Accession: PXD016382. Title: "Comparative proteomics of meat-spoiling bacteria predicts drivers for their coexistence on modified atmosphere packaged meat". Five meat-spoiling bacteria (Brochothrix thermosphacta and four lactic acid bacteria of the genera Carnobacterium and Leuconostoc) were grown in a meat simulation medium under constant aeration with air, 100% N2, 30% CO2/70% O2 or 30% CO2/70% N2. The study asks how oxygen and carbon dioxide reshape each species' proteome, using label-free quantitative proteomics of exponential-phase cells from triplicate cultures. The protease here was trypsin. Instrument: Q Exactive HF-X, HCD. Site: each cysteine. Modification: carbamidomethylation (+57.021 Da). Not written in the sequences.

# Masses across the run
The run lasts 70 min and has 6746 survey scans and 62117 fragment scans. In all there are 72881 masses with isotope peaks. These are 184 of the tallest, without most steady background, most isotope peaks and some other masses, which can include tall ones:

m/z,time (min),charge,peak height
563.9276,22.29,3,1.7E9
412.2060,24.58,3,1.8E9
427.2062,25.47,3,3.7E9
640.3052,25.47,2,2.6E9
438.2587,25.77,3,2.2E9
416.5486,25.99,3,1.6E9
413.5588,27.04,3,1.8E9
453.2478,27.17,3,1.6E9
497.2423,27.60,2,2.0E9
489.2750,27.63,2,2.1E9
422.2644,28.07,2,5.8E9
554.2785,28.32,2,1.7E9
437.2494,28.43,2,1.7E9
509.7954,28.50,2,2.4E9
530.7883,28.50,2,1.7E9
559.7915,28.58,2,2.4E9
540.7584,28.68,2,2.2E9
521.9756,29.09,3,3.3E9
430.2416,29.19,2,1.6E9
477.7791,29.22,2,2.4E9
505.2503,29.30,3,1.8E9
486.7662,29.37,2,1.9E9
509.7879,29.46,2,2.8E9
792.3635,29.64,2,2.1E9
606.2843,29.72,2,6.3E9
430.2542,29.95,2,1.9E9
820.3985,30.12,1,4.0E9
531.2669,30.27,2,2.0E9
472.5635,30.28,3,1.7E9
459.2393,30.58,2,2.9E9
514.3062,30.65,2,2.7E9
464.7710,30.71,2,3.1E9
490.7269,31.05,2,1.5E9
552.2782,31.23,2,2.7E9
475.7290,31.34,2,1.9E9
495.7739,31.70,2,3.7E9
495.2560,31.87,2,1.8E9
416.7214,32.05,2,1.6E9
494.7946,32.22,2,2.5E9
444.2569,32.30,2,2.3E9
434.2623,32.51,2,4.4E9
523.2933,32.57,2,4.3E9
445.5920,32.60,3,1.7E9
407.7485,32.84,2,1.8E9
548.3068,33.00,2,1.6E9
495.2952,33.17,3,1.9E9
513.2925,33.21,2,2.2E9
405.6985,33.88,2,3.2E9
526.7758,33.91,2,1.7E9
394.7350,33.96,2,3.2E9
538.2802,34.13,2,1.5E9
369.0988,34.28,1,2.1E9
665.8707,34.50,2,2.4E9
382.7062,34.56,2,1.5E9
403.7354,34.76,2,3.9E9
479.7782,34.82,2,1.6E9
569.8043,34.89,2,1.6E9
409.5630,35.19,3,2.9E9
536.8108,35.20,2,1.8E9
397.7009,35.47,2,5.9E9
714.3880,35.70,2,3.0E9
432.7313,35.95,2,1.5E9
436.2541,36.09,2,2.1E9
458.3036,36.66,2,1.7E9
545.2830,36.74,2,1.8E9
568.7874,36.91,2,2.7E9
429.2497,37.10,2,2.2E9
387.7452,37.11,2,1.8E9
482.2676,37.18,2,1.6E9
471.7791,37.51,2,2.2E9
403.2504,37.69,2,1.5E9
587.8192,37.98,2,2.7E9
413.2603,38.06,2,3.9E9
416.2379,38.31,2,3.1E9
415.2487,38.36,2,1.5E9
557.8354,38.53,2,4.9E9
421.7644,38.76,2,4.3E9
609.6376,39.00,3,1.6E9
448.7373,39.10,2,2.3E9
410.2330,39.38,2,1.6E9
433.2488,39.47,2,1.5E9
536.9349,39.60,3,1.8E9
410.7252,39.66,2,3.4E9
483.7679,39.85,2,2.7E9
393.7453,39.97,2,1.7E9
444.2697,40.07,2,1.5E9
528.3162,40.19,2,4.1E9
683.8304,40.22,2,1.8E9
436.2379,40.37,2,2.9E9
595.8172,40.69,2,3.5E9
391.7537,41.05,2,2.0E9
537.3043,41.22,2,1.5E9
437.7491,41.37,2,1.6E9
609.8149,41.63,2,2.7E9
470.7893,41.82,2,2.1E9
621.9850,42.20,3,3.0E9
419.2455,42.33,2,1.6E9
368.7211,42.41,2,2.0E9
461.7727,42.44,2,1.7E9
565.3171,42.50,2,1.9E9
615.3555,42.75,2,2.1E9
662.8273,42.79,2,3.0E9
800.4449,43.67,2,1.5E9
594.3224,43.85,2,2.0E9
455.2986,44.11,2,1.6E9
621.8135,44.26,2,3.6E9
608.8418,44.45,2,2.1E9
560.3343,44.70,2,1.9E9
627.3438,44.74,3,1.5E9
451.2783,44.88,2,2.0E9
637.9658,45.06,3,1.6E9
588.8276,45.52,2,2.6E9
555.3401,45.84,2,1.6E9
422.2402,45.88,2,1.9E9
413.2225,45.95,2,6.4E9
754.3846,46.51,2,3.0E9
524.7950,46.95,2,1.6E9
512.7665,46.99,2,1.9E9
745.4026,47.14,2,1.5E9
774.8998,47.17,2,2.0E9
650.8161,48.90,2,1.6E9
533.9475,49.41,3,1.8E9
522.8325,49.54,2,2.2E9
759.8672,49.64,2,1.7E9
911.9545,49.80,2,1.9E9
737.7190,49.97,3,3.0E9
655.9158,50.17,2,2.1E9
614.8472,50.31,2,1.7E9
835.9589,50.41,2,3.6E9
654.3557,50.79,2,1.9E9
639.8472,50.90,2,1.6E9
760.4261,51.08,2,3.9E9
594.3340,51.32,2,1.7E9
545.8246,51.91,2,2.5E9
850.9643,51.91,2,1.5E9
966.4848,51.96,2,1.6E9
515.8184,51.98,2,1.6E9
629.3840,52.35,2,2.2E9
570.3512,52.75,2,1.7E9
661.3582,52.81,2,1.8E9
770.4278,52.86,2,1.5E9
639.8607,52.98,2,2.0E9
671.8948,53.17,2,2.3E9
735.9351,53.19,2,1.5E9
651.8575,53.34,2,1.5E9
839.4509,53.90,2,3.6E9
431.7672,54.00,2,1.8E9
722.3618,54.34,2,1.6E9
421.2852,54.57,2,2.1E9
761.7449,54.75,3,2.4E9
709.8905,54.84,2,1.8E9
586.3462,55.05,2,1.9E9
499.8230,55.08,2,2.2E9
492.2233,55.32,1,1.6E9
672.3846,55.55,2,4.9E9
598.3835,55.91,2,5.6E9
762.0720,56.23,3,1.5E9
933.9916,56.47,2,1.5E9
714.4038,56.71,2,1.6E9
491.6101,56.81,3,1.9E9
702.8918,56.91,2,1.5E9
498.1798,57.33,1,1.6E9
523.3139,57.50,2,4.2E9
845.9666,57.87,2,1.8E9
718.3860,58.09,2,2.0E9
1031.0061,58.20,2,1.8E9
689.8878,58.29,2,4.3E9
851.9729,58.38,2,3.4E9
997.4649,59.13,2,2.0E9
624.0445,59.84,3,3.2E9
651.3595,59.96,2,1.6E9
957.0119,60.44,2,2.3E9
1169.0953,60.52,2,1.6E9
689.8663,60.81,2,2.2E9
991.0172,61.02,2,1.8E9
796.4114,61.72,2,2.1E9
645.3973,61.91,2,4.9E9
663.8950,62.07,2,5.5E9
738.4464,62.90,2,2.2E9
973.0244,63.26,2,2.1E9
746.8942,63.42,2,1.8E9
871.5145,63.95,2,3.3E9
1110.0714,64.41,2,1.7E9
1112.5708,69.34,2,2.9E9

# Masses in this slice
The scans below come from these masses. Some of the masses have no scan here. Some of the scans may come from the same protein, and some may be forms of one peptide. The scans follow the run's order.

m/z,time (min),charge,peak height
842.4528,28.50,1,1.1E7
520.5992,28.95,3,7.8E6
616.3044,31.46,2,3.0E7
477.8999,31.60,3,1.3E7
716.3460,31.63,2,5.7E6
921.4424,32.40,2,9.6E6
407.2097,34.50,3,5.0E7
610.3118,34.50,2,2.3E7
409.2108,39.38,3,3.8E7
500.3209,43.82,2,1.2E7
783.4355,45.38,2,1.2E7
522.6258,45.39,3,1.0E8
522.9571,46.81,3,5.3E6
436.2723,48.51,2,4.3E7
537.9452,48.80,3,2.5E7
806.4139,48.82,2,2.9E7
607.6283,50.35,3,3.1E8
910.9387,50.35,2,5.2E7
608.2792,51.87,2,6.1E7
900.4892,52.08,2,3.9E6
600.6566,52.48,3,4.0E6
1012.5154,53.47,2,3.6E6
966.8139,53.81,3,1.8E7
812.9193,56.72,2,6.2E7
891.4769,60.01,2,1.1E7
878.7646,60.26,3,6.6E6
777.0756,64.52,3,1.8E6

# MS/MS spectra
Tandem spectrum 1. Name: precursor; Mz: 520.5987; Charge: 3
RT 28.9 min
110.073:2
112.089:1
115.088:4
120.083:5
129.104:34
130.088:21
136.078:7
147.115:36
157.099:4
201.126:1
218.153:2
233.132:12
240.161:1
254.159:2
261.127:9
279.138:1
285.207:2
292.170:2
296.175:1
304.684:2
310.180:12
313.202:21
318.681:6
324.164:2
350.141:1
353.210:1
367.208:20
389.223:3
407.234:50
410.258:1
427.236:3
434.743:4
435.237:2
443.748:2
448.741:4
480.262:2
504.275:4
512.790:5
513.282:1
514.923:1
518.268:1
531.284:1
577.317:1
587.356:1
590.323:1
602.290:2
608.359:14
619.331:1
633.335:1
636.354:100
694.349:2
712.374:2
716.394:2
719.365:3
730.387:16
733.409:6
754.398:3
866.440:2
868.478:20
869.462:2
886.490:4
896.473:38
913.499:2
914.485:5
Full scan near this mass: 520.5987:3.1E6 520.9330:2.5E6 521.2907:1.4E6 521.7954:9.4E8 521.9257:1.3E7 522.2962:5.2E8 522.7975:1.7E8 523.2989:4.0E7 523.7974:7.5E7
First choice: KVESSYFEDKEAK
Match confidence: 99%
Source protein: Septation ring formation regulator EzrA (ezrA, A0A7Z8CXH2)
Fragment assignments: [(147.115, "y1"), (218.153, "y2"), (590.323, "y5"), (719.365, "y6"), (866.440, "y7"), (602.290, "y10 2+"), (531.284, "b5"), (694.349, "b6"), (129.104, "y1-H2O"), (130.088, "y1-NH3"), (201.126, "y2-NH3"), (514.923, "prec-NH3 3+"), (120.083, "imm. F"), (136.078, "imm. Y")]

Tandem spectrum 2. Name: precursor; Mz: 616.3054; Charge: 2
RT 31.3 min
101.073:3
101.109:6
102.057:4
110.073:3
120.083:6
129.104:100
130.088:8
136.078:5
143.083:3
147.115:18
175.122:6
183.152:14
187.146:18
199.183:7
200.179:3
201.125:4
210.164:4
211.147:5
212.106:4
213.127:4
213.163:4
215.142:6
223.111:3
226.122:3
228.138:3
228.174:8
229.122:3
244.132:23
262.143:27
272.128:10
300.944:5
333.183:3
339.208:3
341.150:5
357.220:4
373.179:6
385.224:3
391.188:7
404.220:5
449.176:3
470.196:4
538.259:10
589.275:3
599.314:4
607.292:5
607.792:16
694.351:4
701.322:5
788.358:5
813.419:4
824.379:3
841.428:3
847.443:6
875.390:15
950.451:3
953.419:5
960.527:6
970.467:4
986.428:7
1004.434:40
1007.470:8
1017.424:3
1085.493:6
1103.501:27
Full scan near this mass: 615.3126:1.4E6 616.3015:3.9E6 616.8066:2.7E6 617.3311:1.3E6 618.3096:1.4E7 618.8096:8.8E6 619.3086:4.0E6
Compared with scan 1, this peptide measures about 328.18 Da lighter. Recurring here: that scan's b6 and y1. Moved by the same mass: that scan's y5 to 262.143 (y2 here), y6 to 391.188 (y3 here), y7 to 538.259 (y4 here).
First choice: KVESSYFEDK
Match confidence: 99%
Source protein: Septation ring formation regulator EzrA (ezrA, A0A7Z8CXH2)
Fragment assignments: [(147.115, "y1"), (262.143, "y2"), (391.188, "y3"), (538.259, "y4"), (701.322, "y5"), (788.358, "y6"), (875.390, "y7"), (1004.434, "y8"), (1103.501, "y9"), (228.174, "b2"), (357.220, "b3"), (694.351, "b6"), (841.428, "b7"), (970.467, "b8"), (1085.493, "b9"), (129.104, "y1-H2O"), (130.088, "y1-NH3"), (244.132, "y2-H2O"), (373.179, "y3-H2O"), (986.428, "y8-H2O"), (210.164, "b2-H2O"), (211.147, "b2-NH3"), (339.208, "b3-H2O"), (101.109, "a1"), (200.179, "a2"), (813.419, "a7"), (607.792, "prec-NH3 2+"), (201.125, "int(VE-CO)"), (229.122, "int(VE)"), (102.057, "imm. E"), (120.083, "imm. F"), (136.078, "imm. Y")]

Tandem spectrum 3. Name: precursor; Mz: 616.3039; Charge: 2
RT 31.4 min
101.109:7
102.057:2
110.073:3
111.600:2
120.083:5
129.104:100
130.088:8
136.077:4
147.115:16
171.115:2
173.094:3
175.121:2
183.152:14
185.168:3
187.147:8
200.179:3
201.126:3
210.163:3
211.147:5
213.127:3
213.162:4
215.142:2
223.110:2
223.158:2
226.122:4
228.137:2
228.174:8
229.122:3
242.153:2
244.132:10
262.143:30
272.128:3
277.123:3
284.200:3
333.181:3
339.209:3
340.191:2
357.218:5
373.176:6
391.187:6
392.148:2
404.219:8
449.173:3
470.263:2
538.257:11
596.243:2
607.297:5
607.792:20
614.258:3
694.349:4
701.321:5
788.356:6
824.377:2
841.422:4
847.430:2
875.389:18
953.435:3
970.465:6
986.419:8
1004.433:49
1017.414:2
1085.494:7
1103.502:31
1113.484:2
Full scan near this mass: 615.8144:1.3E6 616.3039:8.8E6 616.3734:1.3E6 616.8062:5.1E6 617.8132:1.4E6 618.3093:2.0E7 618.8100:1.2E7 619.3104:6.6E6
Same precursor as scan 2 and at about the same time. Shared peaks include that scan's y2, y3, y4, y5, y6, y7, y8 and y9.
First choice: KVESSYFEDK
Match confidence: 99%
Source protein: Septation ring formation regulator EzrA (ezrA, A0A7Z8CXH2)
Fragment assignments: [(147.115, "y1"), (262.143, "y2"), (391.187, "y3"), (538.257, "y4"), (701.321, "y5"), (788.356, "y6"), (875.389, "y7"), (1004.433, "y8"), (1103.502, "y9"), (228.174, "b2"), (357.218, "b3"), (694.349, "b6"), (841.422, "b7"), (970.465, "b8"), (1085.494, "b9"), (129.104, "y1-H2O"), (130.088, "y1-NH3"), (244.132, "y2-H2O"), (373.176, "y3-H2O"), (986.419, "y8-H2O"), (210.163, "b2-H2O"), (211.147, "b2-NH3"), (339.209, "b3-H2O"), (340.191, "b3-NH3"), (953.435, "b8-NH3"), (101.109, "a1"), (200.179, "a2"), (607.297, "prec-H2O 2+"), (607.792, "prec-NH3 2+"), (201.126, "int(VE-CO)"), (229.122, "int(VE)"), (277.123, "int(FE)"), (392.148, "int(FED)"), (102.057, "imm. E"), (120.083, "imm. F"), (136.077, "imm. Y")]

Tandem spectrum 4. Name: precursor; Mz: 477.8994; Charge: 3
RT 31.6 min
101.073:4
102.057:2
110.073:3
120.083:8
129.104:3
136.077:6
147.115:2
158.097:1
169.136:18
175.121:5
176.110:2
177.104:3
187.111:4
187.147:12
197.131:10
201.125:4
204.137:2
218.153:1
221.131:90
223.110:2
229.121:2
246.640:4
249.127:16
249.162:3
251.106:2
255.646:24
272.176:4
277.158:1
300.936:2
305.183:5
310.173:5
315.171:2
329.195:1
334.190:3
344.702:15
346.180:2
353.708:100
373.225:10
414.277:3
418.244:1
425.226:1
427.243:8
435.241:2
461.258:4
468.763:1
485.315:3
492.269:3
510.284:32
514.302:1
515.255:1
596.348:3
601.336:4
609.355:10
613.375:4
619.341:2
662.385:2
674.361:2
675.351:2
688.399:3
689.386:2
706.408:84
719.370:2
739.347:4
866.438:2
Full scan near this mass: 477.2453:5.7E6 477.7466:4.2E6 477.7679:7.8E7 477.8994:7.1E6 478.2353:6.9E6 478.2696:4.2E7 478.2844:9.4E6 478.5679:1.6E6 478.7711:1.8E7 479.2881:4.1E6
Relative to scan 1, this peptide measures about 128.10 Da lighter. The peaks in common include that scan's y1, y2, y6 and y7.
First choice: VESSYFEDKEAK
Match confidence: 90%
Source protein: Septation ring formation regulator EzrA (ezrA, A0A7Z8CXH2)
Fragment assignments: [(147.115, "y1"), (218.153, "y2"), (719.370, "y6"), (866.438, "y7"), (515.255, "y8 2+"), (229.121, "b2"), (129.104, "y1-H2O"), (201.125, "a2"), (102.057, "imm. E"), (120.083, "imm. F"), (136.077, "imm. Y")]
Probable second peptide in the scan: TFPVHTPR, charge 2, m/z 477.77; its peaks: y1 175.121, b2 249.127, y2 272.176, b3 346.180, y3 373.225, y4 510.284, y5 609.355, y6 706.408

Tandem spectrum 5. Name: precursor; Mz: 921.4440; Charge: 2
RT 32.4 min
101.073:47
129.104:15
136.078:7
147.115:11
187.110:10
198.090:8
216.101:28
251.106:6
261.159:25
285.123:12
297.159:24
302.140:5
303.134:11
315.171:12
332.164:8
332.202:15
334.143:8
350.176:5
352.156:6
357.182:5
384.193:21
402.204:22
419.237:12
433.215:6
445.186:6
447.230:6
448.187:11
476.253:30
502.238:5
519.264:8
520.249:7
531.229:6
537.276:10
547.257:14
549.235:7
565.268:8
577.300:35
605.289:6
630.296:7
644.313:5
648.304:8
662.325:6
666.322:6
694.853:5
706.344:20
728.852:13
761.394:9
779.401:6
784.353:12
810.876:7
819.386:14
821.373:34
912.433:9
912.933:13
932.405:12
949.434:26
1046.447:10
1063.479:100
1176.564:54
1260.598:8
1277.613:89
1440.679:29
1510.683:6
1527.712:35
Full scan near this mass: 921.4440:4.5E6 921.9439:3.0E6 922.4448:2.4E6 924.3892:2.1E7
First choice: VSQSYTLNQDETGSANK
Match confidence: 99%
Source protein: Septation ring formation regulator EzrA (ezrA, A0A7Z8CXH2)
Fragment assignments: [(147.115, "y1"), (261.159, "y2"), (476.253, "y5"), (577.300, "y6"), (706.344, "y7"), (821.373, "y8"), (949.434, "y9"), (1063.479, "y10"), (1176.564, "y11"), (1277.613, "y12"), (1440.679, "y13"), (1527.712, "y14"), (187.110, "b2"), (315.171, "b3"), (402.204, "b4"), (565.268, "b5"), (666.322, "b6"), (779.401, "b7"), (1510.683, "b14"), (129.104, "y1-H2O"), (932.405, "y9-NH3"), (1046.447, "y10-NH3"), (1260.598, "y12-NH3"), (819.386, "y15-H2O 2+"), (297.159, "b3-H2O"), (384.193, "b4-H2O"), (547.257, "b5-H2O"), (648.304, "b6-H2O"), (761.394, "b7-H2O"), (537.276, "a5"), (912.433, "prec-H2O 2+"), (912.933, "prec-NH3 2+"), (198.090, "int(SQ-H2O)"), (216.101, "int(SQ)"), (251.106, "int(SY)"), (285.123, "int(SQS-H2O)"), (303.134, "int(SQS)"), (334.143, "int(SYT-H2O)"), (352.156, "int(SYT)"), (101.073, "imm. Q"), (136.078, "imm. Y")]

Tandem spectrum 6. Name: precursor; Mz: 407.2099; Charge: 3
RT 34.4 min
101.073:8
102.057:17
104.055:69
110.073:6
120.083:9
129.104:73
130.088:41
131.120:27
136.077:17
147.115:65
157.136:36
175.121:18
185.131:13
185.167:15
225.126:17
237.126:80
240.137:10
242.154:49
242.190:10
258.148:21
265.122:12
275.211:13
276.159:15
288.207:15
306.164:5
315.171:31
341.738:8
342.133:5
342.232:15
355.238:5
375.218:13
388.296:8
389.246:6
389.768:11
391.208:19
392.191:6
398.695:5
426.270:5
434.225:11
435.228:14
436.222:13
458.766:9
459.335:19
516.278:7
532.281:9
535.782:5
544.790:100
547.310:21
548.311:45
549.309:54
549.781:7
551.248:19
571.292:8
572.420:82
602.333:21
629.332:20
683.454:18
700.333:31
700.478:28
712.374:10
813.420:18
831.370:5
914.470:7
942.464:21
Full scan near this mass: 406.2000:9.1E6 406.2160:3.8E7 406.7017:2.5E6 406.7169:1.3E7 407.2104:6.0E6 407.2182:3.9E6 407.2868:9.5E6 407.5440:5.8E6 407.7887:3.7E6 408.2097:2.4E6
First choice: MGDRLEEIEK
Match confidence: 99%
Source protein: Septation ring formation regulator EzrA (ezrA, A0A7Z8CXH2)
Fragment assignments: [(147.115, "y1"), (276.159, "y2"), (389.246, "y3"), (458.766, "y7 2+"), (516.278, "y8 2+"), (544.790, "y9 2+"), (831.370, "b7"), (129.104, "y1-H2O"), (130.088, "y1-NH3"), (258.148, "y2-H2O"), (535.782, "y9-H2O 2+"), (102.057, "imm. E"), (104.055, "imm. M")]
Probable second peptide in the scan: IQLALKK, charge 2, m/z 407.29; its peaks: b2 242.154, y2 275.211, b3 355.238, y3 388.296, y4 459.335, y5 572.420, y6 700.478

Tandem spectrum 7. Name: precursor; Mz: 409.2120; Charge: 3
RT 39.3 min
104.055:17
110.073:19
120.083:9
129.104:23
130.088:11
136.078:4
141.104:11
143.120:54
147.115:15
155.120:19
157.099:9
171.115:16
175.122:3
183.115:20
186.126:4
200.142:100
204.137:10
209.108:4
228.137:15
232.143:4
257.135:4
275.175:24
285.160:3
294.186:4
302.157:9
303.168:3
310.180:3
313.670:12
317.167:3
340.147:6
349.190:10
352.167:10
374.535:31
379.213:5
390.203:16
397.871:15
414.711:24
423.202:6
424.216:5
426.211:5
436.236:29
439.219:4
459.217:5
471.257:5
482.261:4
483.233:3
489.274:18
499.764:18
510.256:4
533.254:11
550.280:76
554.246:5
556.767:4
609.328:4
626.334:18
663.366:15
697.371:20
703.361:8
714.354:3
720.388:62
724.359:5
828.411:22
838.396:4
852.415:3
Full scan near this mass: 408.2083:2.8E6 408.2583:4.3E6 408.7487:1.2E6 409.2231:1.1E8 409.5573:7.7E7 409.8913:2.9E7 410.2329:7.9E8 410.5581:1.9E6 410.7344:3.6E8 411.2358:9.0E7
First choice: LFNHEFQYK
Match confidence: 90%
Source protein: Septation ring formation regulator EzrA (ezrA, A0A7Z8CXH2)
Fragment assignments: [(147.115, "y1"), (310.180, "y2"), (714.354, "y5"), (426.211, "y6 2+"), (483.233, "y7 2+"), (556.767, "y8 2+"), (129.104, "y1-H2O"), (130.088, "y1-NH3"), (110.073, "imm. H"), (120.083, "imm. F"), (136.078, "imm. Y")]
Probable second peptide in the scan: NIGIMAHVDAGK, charge 3, m/z 409.22; its peaks: y2 204.137, b2 228.137, y3 275.175, b3 285.160, y4 390.203, y5 489.274, y6 626.334, y7 697.371, y8 828.411

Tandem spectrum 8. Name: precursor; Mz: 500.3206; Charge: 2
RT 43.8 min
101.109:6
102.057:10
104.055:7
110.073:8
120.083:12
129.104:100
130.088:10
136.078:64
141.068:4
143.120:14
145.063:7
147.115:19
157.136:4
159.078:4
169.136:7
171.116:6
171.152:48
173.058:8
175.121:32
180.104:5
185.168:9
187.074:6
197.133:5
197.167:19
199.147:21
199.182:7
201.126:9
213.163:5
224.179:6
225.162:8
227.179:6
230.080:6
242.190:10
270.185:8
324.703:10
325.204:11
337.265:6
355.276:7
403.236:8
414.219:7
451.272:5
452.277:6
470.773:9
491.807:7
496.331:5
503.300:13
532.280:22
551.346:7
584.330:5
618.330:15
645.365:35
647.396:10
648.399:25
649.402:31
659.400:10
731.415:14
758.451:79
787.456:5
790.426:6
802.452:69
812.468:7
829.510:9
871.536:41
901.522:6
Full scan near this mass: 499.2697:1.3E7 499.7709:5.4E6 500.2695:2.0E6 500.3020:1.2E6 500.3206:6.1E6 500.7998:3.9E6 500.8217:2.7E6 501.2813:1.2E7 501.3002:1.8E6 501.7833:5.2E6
First choice: KLLIEIDR
Match confidence: 99%
Source protein: Septation ring formation regulator EzrA (ezrA, A0A7Z8CXH2)
Fragment assignments: [(175.121, "y1"), (403.236, "y3"), (532.280, "y4"), (645.365, "y5"), (758.451, "y6"), (871.536, "y7"), (242.190, "b2"), (355.276, "b3"), (224.179, "b2-H2O"), (225.162, "b2-NH3"), (337.265, "b3-H2O"), (101.109, "a1"), (491.807, "prec-NH3 2+"), (102.057, "imm. E")]
Probable second peptide in the scan: VVALDNLTR, charge 2, m/z 500.80; its peaks: b2 199.147, b3 270.185, y4 503.300, y5 618.330, y6 731.415, y7 802.452, y8 901.522

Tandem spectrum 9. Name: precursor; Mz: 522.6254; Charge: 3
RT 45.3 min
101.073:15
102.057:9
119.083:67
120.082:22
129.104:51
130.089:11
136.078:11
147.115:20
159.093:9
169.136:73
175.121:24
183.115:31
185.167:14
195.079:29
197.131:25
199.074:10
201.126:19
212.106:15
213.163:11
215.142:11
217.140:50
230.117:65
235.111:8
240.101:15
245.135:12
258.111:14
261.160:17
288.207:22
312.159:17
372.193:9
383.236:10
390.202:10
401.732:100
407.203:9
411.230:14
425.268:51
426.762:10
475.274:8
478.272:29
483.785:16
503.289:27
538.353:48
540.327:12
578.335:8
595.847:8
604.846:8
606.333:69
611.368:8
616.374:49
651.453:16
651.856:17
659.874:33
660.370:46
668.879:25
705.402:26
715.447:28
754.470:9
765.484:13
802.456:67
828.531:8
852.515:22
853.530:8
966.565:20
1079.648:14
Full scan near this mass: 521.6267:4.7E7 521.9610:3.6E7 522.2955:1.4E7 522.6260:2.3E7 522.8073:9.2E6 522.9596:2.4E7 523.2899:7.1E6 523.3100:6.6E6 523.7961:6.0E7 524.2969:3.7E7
First choice: TQQELNSNLLHLR
Match confidence: 99%
Source protein: Septation ring formation regulator EzrA (ezrA, A0A7Z8CXH2)
Fragment assignments: [(175.121, "y1"), (288.207, "y2"), (425.268, "y3"), (538.353, "y4"), (765.484, "y6"), (852.515, "y7"), (426.762, "y7 2+"), (966.565, "y8"), (483.785, "y8 2+"), (1079.648, "y9"), (540.327, "y9 2+"), (604.846, "y10 2+"), (668.879, "y11 2+"), (230.117, "b2"), (475.274, "y8-NH3 2+"), (595.847, "y10-H2O 2+"), (659.874, "y11-H2O 2+"), (660.370, "y11-NH3 2+"), (212.106, "b2-H2O"), (101.073, "imm. Q"), (102.057, "imm. E")]

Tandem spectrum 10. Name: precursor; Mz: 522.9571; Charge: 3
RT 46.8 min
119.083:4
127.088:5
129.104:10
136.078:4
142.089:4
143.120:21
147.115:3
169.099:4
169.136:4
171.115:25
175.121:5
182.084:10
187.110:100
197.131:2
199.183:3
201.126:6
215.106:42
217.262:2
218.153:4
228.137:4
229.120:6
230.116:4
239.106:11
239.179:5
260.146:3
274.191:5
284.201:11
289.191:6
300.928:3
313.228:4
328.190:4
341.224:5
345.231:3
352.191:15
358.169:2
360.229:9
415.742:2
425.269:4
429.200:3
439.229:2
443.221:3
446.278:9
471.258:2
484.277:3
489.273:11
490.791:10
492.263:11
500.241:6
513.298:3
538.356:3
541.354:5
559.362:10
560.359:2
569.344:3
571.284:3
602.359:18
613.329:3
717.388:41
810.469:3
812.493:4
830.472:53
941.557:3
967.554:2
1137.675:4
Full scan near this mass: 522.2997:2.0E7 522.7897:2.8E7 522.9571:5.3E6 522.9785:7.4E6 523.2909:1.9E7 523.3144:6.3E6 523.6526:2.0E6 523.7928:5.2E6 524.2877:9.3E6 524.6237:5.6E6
First choice: not identified

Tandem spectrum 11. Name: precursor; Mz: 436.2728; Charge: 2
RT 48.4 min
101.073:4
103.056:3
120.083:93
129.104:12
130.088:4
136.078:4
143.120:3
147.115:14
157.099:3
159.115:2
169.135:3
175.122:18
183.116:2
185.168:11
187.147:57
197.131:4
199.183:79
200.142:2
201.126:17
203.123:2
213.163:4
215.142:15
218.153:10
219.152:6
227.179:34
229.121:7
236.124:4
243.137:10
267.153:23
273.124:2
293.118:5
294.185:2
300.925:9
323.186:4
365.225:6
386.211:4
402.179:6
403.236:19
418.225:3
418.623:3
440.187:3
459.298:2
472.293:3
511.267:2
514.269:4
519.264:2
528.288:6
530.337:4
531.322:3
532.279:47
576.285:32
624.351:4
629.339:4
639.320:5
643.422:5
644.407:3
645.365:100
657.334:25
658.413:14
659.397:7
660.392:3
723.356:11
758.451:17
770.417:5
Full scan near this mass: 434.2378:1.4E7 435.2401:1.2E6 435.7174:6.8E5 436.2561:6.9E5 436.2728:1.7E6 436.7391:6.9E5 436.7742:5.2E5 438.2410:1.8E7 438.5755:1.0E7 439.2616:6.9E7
Against scan 8, the neutral mass is about 128.10 Da lighter. The peaks in common include scan 8's y1, y3, y4, y5 and y6. Moved by the same mass: scan 8's b3 to 227.179 (b2 here).
First choice: LLIEIDR
Match confidence: 98%
Source protein: Septation ring formation regulator EzrA (ezrA, A0A7Z8CXH2)
Fragment assignments: [(175.122, "y1"), (403.236, "y3"), (532.279, "y4"), (645.365, "y5"), (323.186, "y5 2+"), (758.451, "y6"), (227.179, "b2"), (273.124, "y2-NH3"), (386.211, "y3-NH3"), (514.269, "y4-H2O"), (199.183, "a2")]
Probable second peptide in the scan: TLEYFAK, charge 2, m/z 436.24; its peaks: y1 147.115, b2 215.142, y2 218.153, y3 365.225, y4 528.288, y5 657.334, y6 770.417

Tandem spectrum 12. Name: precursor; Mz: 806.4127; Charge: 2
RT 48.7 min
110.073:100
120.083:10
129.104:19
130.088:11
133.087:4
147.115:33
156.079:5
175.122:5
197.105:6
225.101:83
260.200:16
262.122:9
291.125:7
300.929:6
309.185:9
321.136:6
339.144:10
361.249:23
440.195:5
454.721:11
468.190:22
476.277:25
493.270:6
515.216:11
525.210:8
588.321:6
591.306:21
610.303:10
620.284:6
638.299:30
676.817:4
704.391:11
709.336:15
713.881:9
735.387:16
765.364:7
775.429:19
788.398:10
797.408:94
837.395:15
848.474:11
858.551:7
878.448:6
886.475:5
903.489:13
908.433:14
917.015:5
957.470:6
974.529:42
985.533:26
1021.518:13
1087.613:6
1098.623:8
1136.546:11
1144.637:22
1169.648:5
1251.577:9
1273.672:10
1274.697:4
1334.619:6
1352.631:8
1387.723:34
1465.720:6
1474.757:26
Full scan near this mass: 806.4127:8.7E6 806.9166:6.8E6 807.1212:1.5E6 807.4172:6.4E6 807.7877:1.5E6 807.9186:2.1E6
First choice: HSNEGIAQAIDDTLK
Match confidence: 99%
Source protein: Septation ring formation regulator EzrA (ezrA, A0A7Z8CXH2)
Fragment assignments: [(147.115, "y1"), (260.200, "y2"), (361.249, "y3"), (476.277, "y4"), (591.306, "y5"), (704.391, "y6"), (775.429, "y7"), (903.489, "y8"), (974.529, "y9"), (1087.613, "y10"), (1144.637, "y11"), (1273.672, "y12"), (1387.723, "y13"), (1474.757, "y14"), (225.101, "b2"), (339.144, "b3"), (468.190, "b4"), (525.210, "b5"), (638.299, "b6"), (709.336, "b7"), (837.395, "b8"), (908.433, "b9"), (454.721, "b9 2+"), (1021.518, "b10"), (1136.546, "b11"), (1251.577, "b12"), (1352.631, "b13"), (676.817, "b13 2+"), (1465.720, "b14"), (129.104, "y1-H2O"), (130.088, "y1-NH3"), (321.136, "b3-H2O"), (620.284, "b6-H2O"), (1334.619, "b13-H2O"), (197.105, "a2"), (440.195, "a4"), (610.303, "a6"), (797.408, "prec-H2O 2+"), (110.073, "imm. H")]
Probable second peptide in the scan: ADEQAIHIFGENLR, charge 2, m/z 806.92; its peaks: y1 175.122, b5 515.216, y5 588.321, y6 735.387, b7 765.364, y7 848.474, b8 878.448, y8 985.533, y9 1098.623

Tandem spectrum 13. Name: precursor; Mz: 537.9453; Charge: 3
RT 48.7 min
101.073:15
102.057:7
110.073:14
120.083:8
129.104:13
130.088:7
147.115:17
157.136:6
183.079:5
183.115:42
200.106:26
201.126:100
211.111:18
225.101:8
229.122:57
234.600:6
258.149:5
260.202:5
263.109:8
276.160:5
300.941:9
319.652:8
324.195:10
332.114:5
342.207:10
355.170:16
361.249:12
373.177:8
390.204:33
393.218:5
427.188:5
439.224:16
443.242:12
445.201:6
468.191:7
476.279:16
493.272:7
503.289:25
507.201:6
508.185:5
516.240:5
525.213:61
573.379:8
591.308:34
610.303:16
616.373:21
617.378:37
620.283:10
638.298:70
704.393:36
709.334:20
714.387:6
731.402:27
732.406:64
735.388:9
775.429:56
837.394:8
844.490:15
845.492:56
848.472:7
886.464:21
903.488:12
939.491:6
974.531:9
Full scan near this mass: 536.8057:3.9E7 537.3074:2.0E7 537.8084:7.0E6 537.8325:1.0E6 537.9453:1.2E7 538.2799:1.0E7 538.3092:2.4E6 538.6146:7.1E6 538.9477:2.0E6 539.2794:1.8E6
Same neutral mass as scan 12, in a different charge state and at about the same time. The peaks in common include that scan's y2, y3, y4, y5, y6, y7, y8 and y9.
First choice: HSNEGIAQAIDDTLK
Match confidence: 99%
Source protein: Septation ring formation regulator EzrA (ezrA, A0A7Z8CXH2)
Fragment assignments: [(147.115, "y1"), (260.202, "y2"), (361.249, "y3"), (476.279, "y4"), (591.308, "y5"), (704.393, "y6"), (775.429, "y7"), (903.488, "y8"), (974.531, "y9"), (225.101, "b2"), (468.191, "b4"), (234.600, "b4 2+"), (525.213, "b5"), (263.109, "b5 2+"), (638.298, "b6"), (319.652, "b6 2+"), (709.334, "b7"), (355.170, "b7 2+"), (837.394, "b8"), (129.104, "y1-H2O"), (130.088, "y1-NH3"), (886.464, "y8-NH3"), (443.242, "y8-H2O 2+"), (507.201, "b5-H2O"), (508.185, "b5-NH3"), (620.283, "b6-H2O"), (610.303, "a6"), (200.106, "int(AQ)"), (332.114, "int(DDT)"), (445.201, "int(IDDT)"), (101.073, "imm. Q"), (102.057, "imm. E"), (110.073, "imm. H")]
Probable second peptide in the scan: EVLDLINEK, charge 2, m/z 536.80; its peaks: b2 229.122, y2 276.160, b3 342.207, y3 390.204, y4 503.289, y5 616.373, y6 731.402, y7 844.490

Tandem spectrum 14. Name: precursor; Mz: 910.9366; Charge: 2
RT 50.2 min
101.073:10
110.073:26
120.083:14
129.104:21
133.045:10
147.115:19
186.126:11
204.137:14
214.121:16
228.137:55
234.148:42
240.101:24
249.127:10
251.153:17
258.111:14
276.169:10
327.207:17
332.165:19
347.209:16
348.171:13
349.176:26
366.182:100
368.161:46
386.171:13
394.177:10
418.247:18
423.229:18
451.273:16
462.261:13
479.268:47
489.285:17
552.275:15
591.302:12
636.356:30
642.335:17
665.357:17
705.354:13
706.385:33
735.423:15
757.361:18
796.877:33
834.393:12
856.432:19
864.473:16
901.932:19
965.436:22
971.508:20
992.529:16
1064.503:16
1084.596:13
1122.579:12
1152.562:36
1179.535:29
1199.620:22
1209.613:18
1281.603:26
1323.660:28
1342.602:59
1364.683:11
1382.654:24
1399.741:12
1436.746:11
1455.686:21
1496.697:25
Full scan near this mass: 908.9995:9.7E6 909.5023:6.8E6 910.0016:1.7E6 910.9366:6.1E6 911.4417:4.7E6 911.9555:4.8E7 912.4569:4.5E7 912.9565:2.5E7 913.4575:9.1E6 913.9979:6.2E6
First choice: IDHLYDVMENEIDSK
Match confidence: 99%
Source protein: Septation ring formation regulator EzrA (ezrA, A0A7Z8CXH2)
Fragment assignments: [(147.115, "y1"), (234.148, "y2"), (349.176, "y3"), (462.261, "y4"), (591.302, "y5"), (705.354, "y6"), (834.393, "y7"), (965.436, "y8"), (1064.503, "y9"), (1179.535, "y10"), (1342.602, "y11"), (1455.686, "y12"), (796.877, "y13 2+"), (366.182, "b3"), (479.268, "b4"), (642.335, "b5"), (757.361, "b6"), (856.432, "b7"), (129.104, "y1-H2O"), (348.171, "b3-H2O"), (451.273, "a4"), (901.932, "prec-H2O 2+"), (251.153, "int(HL)"), (110.073, "imm. H")]

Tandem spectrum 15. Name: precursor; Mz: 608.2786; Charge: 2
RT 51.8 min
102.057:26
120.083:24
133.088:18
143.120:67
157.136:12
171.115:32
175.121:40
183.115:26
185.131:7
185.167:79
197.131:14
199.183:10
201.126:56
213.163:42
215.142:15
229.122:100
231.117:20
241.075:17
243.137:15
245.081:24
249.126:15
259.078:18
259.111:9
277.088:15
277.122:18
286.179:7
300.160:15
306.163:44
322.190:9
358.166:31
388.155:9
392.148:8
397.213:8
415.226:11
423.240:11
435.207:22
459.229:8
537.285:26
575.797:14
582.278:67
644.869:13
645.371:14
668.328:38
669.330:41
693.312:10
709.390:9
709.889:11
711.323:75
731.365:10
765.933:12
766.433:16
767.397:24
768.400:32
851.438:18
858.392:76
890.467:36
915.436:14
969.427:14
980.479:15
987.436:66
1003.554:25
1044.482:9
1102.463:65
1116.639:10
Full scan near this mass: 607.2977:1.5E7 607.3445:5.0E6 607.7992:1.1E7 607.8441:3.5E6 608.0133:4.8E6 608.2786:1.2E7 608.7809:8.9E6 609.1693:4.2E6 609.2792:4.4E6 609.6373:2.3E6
First choice: LDEFEFEMR
Match confidence: 99%
Source protein: Septation ring formation regulator EzrA (ezrA, A0A7Z8CXH2)
Fragment assignments: [(175.121, "y1"), (306.163, "y2"), (435.207, "y3"), (582.278, "y4"), (711.323, "y5"), (858.392, "y6"), (987.436, "y7"), (1102.463, "y8"), (229.122, "b2"), (358.166, "b3"), (693.312, "y5-H2O"), (969.427, "y7-H2O"), (201.126, "a2"), (245.081, "int(DE)"), (249.126, "int(EF-CO)"), (259.111, "int(EF-H2O)"), (277.122, "int(EF)"), (392.148, "int(DEF)"), (102.057, "imm. E"), (120.083, "imm. F")]
Probable second peptide in the scan: GLEM(ox)VMNTFR, charge 2, m/z 607.30; its peaks: b2 171.115, b3 300.160, y2 322.190, y3 423.240, y4 537.285, y5 668.328, y6 767.397

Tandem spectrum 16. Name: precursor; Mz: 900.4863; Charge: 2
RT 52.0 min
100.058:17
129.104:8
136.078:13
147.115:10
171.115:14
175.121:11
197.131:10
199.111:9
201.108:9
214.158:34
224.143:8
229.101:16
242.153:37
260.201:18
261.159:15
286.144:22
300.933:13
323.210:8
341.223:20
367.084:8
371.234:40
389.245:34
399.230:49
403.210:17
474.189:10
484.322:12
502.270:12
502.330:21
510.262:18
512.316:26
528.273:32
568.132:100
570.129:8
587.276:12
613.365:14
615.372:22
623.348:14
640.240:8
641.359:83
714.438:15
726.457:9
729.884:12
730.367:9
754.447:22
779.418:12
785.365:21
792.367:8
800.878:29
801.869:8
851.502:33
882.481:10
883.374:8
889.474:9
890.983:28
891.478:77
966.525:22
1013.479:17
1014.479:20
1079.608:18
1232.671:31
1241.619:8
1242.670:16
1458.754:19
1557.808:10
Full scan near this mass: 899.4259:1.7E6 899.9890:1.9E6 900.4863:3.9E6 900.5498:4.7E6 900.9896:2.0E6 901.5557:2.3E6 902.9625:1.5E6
First choice: QLVSEYLDHVIVNNR via the M+1 peak
Match confidence: 99%
Source protein: Septation ring formation regulator EzrA (ezrA, A0A7Z8CXH2)
Fragment assignments: [(175.121, "y1"), (403.210, "y3"), (615.372, "y5"), (714.438, "y6"), (851.502, "y7"), (966.525, "y8"), (1079.608, "y9"), (1242.670, "y10"), (1458.754, "y12"), (729.884, "y12 2+"), (1557.808, "y13"), (779.418, "y13 2+"), (242.153, "b2"), (341.223, "b3"), (224.143, "b2-H2O"), (323.210, "b3-H2O"), (214.158, "a2"), (890.983, "prec-H2O 2+"), (891.478, "prec-NH3 2+"), (136.078, "imm. Y")]

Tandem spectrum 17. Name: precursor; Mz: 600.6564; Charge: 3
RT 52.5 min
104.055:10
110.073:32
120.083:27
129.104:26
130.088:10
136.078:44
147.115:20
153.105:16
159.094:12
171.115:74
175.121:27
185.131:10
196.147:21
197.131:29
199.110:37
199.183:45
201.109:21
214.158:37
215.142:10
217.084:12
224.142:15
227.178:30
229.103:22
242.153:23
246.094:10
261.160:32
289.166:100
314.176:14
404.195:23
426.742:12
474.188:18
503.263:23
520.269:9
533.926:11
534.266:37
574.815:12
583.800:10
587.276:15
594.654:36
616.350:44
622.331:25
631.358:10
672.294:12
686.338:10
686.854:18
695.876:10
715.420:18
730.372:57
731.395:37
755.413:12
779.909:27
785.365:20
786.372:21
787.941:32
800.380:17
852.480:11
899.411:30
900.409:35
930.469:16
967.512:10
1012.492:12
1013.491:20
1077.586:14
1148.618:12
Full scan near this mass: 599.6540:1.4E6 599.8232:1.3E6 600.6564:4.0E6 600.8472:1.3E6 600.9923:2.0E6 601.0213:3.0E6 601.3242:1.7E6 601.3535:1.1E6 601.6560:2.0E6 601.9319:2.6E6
First choice: QLVSEYLDHVIVN(deam)NR
Match confidence: 95%
Source protein: Septation ring formation regulator EzrA (ezrA, A0A7Z8CXH2)
Fragment assignments: [(175.121, "y1"), (289.166, "y2"), (404.195, "y3"), (503.263, "y4"), (616.350, "y5"), (715.420, "y6"), (852.480, "y7"), (426.742, "y7 2+"), (967.512, "y8"), (622.331, "y10 2+"), (686.854, "y11 2+"), (730.372, "y12 2+"), (779.909, "y13 2+"), (242.153, "b2"), (224.142, "b2-H2O"), (930.469, "b8-H2O"), (534.266, "b9-H2O 2+"), (583.800, "b10-H2O 2+"), (214.158, "a2"), (594.654, "prec-H2O 3+"), (217.084, "int(SE)"), (110.073, "imm. H"), (136.078, "imm. Y")]

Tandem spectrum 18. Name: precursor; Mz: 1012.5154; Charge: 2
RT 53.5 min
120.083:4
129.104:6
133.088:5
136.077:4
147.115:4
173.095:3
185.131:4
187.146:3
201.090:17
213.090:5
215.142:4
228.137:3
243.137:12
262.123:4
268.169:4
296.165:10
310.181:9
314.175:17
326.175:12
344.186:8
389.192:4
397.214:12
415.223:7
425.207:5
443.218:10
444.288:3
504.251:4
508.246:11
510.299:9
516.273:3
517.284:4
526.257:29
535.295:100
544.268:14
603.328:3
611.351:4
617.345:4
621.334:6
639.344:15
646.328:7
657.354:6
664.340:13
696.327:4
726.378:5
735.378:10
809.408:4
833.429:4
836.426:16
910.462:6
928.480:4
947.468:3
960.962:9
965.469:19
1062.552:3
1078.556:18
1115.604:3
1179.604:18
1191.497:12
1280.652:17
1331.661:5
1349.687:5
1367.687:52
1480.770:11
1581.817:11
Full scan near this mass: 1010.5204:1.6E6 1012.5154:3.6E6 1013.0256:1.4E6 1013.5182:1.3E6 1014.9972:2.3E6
First choice: EALETISTTLETAEPGAYK
Match confidence: 90%
Source protein: Septation ring formation regulator EzrA (ezrA, A0A7Z8CXH2)
Fragment assignments: [(147.115, "y1"), (310.181, "y2"), (535.295, "y5"), (664.340, "y6"), (735.378, "y7"), (836.426, "y8"), (965.469, "y9"), (1078.556, "y10"), (1179.604, "y11"), (1280.652, "y12"), (1367.687, "y13"), (1480.770, "y14"), (1581.817, "y15"), (201.090, "b2"), (314.175, "b3"), (443.218, "b4"), (544.268, "b5"), (657.354, "b6"), (129.104, "y1-H2O"), (646.328, "y6-H2O"), (947.468, "y9-H2O"), (1349.687, "y13-H2O"), (296.165, "b3-H2O"), (425.207, "b4-H2O"), (526.257, "b5-H2O"), (639.344, "b6-H2O"), (726.378, "b7-H2O"), (928.480, "b9-H2O"), (173.095, "a2"), (415.223, "a4"), (516.273, "a5"), (185.131, "int(AL)"), (187.146, "int(TI-CO)"), (215.142, "int(TI)"), (243.137, "int(LE)"), (326.175, "int(LET-H2O)"), (344.186, "int(LET)"), (136.077, "imm. Y")]

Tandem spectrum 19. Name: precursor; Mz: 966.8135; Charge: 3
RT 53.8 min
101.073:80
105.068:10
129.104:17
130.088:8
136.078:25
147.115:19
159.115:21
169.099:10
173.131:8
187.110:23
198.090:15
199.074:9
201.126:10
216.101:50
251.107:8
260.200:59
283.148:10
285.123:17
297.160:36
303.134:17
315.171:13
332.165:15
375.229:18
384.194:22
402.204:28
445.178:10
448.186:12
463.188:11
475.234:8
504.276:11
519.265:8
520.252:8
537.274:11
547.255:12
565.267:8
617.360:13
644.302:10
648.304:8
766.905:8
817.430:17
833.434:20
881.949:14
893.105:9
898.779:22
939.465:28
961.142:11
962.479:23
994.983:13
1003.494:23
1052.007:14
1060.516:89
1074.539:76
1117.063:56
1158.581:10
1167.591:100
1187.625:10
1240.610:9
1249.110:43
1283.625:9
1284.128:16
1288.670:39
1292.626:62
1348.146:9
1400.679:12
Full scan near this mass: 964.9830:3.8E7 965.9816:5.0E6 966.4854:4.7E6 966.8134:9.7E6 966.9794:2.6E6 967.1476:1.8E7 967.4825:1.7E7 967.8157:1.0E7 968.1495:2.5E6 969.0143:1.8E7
Relative to scan 5, this peptide measures about 1056.55 Da heavier. Recurring here: scan 5's b2, b3, b4, b5 and y1.
First choice: VSQSYTLNQDETGSANKIESELEDLK
Match confidence: 99%
Source protein: Septation ring formation regulator EzrA (ezrA, A0A7Z8CXH2)
Fragment assignments: [(147.115, "y1"), (260.200, "y2"), (375.229, "y3"), (504.276, "y4"), (617.360, "y5"), (833.434, "y7"), (962.479, "y8"), (766.905, "y14 2+"), (817.430, "y15 2+"), (881.949, "y16 2+"), (939.465, "y17 2+"), (1003.494, "y18 2+"), (1060.516, "y19 2+"), (1117.063, "y20 2+"), (1167.591, "y21 2+"), (1249.110, "y22 2+"), (1292.626, "y23 2+"), (187.110, "b2"), (315.171, "b3"), (402.204, "b4"), (565.267, "b5"), (129.104, "y1-H2O"), (130.088, "y1-NH3"), (994.983, "y18-NH3 2+"), (1052.007, "y19-NH3 2+"), (1158.581, "y21-H2O 2+"), (1240.610, "y22-NH3 2+"), (1283.625, "y23-H2O 2+"), (1284.128, "y23-NH3 2+"), (1348.146, "y24-NH3 2+"), (169.099, "b2-H2O"), (297.160, "b3-H2O"), (384.194, "b4-H2O"), (547.255, "b5-H2O"), (648.304, "b6-H2O"), (159.115, "a2"), (537.274, "a5"), (961.142, "prec-NH3 3+"), (198.090, "int(SQ-H2O)"), (216.101, "int(SQ)"), (251.107, "int(SY)"), (285.123, "int(SQS-H2O)"), (303.134, "int(SQS)"), (101.073, "imm. Q"), (136.078, "imm. Y")]

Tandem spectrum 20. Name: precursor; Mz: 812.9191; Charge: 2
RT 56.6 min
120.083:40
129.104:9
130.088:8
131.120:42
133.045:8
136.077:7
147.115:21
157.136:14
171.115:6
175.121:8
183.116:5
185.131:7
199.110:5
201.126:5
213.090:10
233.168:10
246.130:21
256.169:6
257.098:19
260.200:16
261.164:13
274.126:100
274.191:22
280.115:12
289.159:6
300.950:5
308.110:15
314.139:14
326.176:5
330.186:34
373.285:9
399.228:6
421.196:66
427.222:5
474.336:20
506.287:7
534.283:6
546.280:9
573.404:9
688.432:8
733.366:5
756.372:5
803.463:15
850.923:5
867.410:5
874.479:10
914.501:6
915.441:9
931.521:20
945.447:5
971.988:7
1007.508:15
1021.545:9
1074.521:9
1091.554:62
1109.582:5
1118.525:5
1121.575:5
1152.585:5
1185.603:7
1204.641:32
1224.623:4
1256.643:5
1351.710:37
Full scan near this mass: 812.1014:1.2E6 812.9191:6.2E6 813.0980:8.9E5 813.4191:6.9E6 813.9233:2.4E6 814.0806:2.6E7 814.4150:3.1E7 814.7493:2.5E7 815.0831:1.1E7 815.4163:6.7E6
First choice: LCFLCQDDVTLIK
Match confidence: 99%
Source protein: Septation ring formation regulator EzrA (ezrA, A0A7Z8CXH2)
Fragment assignments: [(147.115, "y1"), (260.200, "y2"), (373.285, "y3"), (474.336, "y4"), (573.404, "y5"), (688.432, "y6"), (803.463, "y7"), (931.521, "y8"), (1091.554, "y9"), (546.280, "y9 2+"), (1204.641, "y10"), (1351.710, "y11"), (756.372, "y12 2+"), (274.126, "b2"), (421.196, "b3"), (534.283, "b4"), (129.104, "y1-H2O"), (130.088, "y1-NH3"), (914.501, "y8-NH3"), (1074.521, "y9-NH3"), (246.130, "a2"), (506.287, "a4"), (183.116, "int(VT-H2O)"), (201.126, "int(VT)"), (233.168, "int(FL-CO)"), (261.164, "int(FL)"), (280.115, "int(CF-CO)"), (308.110, "int(CF)"), (120.083, "imm. F"), (133.045, "imm. C(cam)")]

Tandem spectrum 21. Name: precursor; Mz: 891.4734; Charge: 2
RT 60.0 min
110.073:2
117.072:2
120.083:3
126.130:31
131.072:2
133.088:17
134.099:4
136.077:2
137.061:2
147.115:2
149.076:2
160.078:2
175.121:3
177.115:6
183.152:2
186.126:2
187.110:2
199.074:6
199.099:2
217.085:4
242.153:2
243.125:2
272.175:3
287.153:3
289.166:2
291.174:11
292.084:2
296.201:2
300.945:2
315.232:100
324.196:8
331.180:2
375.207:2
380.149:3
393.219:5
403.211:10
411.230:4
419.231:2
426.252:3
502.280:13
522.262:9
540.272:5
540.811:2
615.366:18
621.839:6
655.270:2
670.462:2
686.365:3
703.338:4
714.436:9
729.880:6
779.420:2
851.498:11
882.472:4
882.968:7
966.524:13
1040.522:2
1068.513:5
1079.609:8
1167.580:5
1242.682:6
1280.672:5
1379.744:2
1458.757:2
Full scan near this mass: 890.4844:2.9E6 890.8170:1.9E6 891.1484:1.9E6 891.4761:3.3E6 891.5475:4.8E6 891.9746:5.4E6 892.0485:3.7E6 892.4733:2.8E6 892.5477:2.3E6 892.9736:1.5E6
First choice: (pyro)-QLVSEYLDHVIVNNR
Match confidence: 99%
Source protein: Septation ring formation regulator EzrA (ezrA, A0A7Z8CXH2)
Fragment assignments: [(175.121, "y1"), (289.166, "y2"), (403.211, "y3"), (502.280, "y4"), (615.366, "y5"), (714.436, "y6"), (851.498, "y7"), (426.252, "y7 2+"), (966.524, "y8"), (1079.609, "y9"), (1242.682, "y10"), (621.839, "y10 2+"), (686.365, "y11 2+"), (1458.757, "y12"), (729.880, "y12 2+"), (779.420, "y13 2+"), (324.196, "b3"), (411.230, "b4"), (540.272, "b5"), (703.338, "b6"), (1068.513, "b9"), (1167.580, "b10"), (1280.672, "b11"), (1379.744, "b12"), (393.219, "b4-H2O"), (522.262, "b5-H2O"), (296.201, "a3"), (1040.522, "a9"), (882.472, "prec-H2O 2+"), (882.968, "prec-NH3 2+"), (187.110, "int(VS)"), (199.074, "int(SE-H2O)"), (217.085, "int(SE)"), (380.149, "int(SEY)"), (110.073, "imm. H"), (136.077, "imm. Y")]

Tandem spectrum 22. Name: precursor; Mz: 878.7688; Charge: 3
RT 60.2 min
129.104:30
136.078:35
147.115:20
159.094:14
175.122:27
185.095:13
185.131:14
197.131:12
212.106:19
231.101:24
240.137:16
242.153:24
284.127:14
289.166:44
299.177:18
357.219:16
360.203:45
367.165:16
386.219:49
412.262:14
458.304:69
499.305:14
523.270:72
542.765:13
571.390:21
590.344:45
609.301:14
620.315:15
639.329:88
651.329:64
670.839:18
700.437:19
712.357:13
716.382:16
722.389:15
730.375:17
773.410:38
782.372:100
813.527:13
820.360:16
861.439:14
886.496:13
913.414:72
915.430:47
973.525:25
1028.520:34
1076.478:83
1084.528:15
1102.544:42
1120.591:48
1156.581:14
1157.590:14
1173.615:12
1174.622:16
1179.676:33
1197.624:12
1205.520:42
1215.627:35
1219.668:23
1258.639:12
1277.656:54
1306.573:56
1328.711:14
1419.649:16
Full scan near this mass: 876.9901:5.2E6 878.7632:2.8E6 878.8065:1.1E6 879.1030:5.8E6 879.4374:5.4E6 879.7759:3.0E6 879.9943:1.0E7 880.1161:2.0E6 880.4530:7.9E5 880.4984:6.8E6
First choice: EKTEEIVDSALLTEYMMQYANR
Match confidence: 99%
Source protein: Septation ring formation regulator EzrA (ezrA, A0A7Z8CXH2)
Fragment assignments: [(175.122, "y1"), (289.166, "y2"), (360.203, "y3"), (523.270, "y4"), (651.329, "y5"), (782.372, "y6"), (913.414, "y7"), (1076.478, "y8"), (1205.520, "y9"), (1306.573, "y10"), (1419.649, "y11"), (730.375, "b6"), (1102.544, "b10"), (1215.627, "b11"), (1328.711, "b12"), (861.439, "b15 2+"), (240.137, "b2-H2O"), (712.357, "b6-H2O"), (1084.528, "b10-H2O"), (542.765, "b10-H2O 2+"), (1197.624, "b11-H2O"), (185.131, "int(AL)"), (231.101, "int(TE)"), (136.078, "imm. Y")]

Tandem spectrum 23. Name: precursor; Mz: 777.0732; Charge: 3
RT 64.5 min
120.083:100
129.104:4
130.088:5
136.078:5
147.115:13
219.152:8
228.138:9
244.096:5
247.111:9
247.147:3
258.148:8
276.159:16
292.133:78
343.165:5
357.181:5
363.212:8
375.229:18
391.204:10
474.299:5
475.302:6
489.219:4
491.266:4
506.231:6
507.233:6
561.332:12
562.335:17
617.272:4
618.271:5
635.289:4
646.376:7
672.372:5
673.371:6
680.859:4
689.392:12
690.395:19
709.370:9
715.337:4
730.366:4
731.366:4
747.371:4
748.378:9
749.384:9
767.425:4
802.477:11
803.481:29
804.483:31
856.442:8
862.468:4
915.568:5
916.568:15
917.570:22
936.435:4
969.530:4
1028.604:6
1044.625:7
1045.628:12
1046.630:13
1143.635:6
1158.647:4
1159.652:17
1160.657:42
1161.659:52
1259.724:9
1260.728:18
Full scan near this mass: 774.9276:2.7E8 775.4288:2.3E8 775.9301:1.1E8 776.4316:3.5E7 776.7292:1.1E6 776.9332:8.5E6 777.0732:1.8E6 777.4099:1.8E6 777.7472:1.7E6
First choice: QHLPGLPPDYLELFFATTNR
Match confidence: 30%
Source protein: Septation ring formation regulator EzrA (ezrA, A0A7Z8CXH2), if the peptide is right
Fragment assignments: [(491.266, "y4"), (709.370, "y6"), (856.442, "y7"), (969.530, "y8"), (646.376, "b6"), (680.859, "b12 2+"), (363.212, "b7-H2O 2+"), (120.083, "imm. F"), (136.078, "imm. Y")]

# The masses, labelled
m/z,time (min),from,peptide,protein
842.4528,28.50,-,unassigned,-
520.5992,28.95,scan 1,KVESSYFEDKEAK,ezrA
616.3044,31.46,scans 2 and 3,KVESSYFEDK,ezrA
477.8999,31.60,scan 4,VESSYFEDKEAK,ezrA
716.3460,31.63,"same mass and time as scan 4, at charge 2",VESSYFEDKEAK,ezrA
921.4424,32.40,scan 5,VSQSYTLNQDETGSANK,ezrA
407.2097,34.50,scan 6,MGDRLEEIEK,ezrA
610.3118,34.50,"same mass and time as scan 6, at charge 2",MGDRLEEIEK,ezrA
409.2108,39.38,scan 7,LFNHEFQYK,ezrA
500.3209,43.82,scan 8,KLLIEIDR,ezrA
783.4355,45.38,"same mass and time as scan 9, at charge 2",TQQELNSNLLHLR,ezrA
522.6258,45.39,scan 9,TQQELNSNLLHLR,ezrA
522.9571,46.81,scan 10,unassigned,-
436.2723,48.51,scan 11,LLIEIDR,ezrA
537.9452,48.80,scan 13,HSNEGIAQAIDDTLK,ezrA
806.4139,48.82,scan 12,HSNEGIAQAIDDTLK,ezrA
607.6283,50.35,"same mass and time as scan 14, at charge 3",IDHLYDVMENEIDSK,ezrA
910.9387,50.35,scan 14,IDHLYDVMENEIDSK,ezrA
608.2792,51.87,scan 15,LDEFEFEMR,ezrA
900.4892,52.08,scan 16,QLVSEYLDHVIVNNR via the M+1 peak,ezrA
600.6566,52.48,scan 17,QLVSEYLDHVIVN(deam)NR,ezrA
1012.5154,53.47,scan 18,EALETISTTLETAEPGAYK,ezrA
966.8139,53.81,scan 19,VSQSYTLNQDETGSANKIESELEDLK,ezrA
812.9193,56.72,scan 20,LCFLCQDDVTLIK,ezrA
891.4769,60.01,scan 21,(pyro)-QLVSEYLDHVIVNNR,ezrA
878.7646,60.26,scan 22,EKTEEIVDSALLTEYMMQYANR,ezrA
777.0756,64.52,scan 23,QHLPGLPPDYLELFFATTNR (only a guess),"ezrA, if the peptide is right"

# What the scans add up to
- Scans 1, 2, 3, 4, 5, 6, 7, 8, 9, 11, 12, 13, 14, 15, 16, 17, 18, 19, 20, 21 and 22: 17 peptides of Septation ring formation regulator EzrA (ezrA, A0A7Z8CXH2). These scans cover residues 292-306, 314-362, 389-411, 421-429, 478-512 and 515-570 of its 571 residues. Scan 23 may belong here too.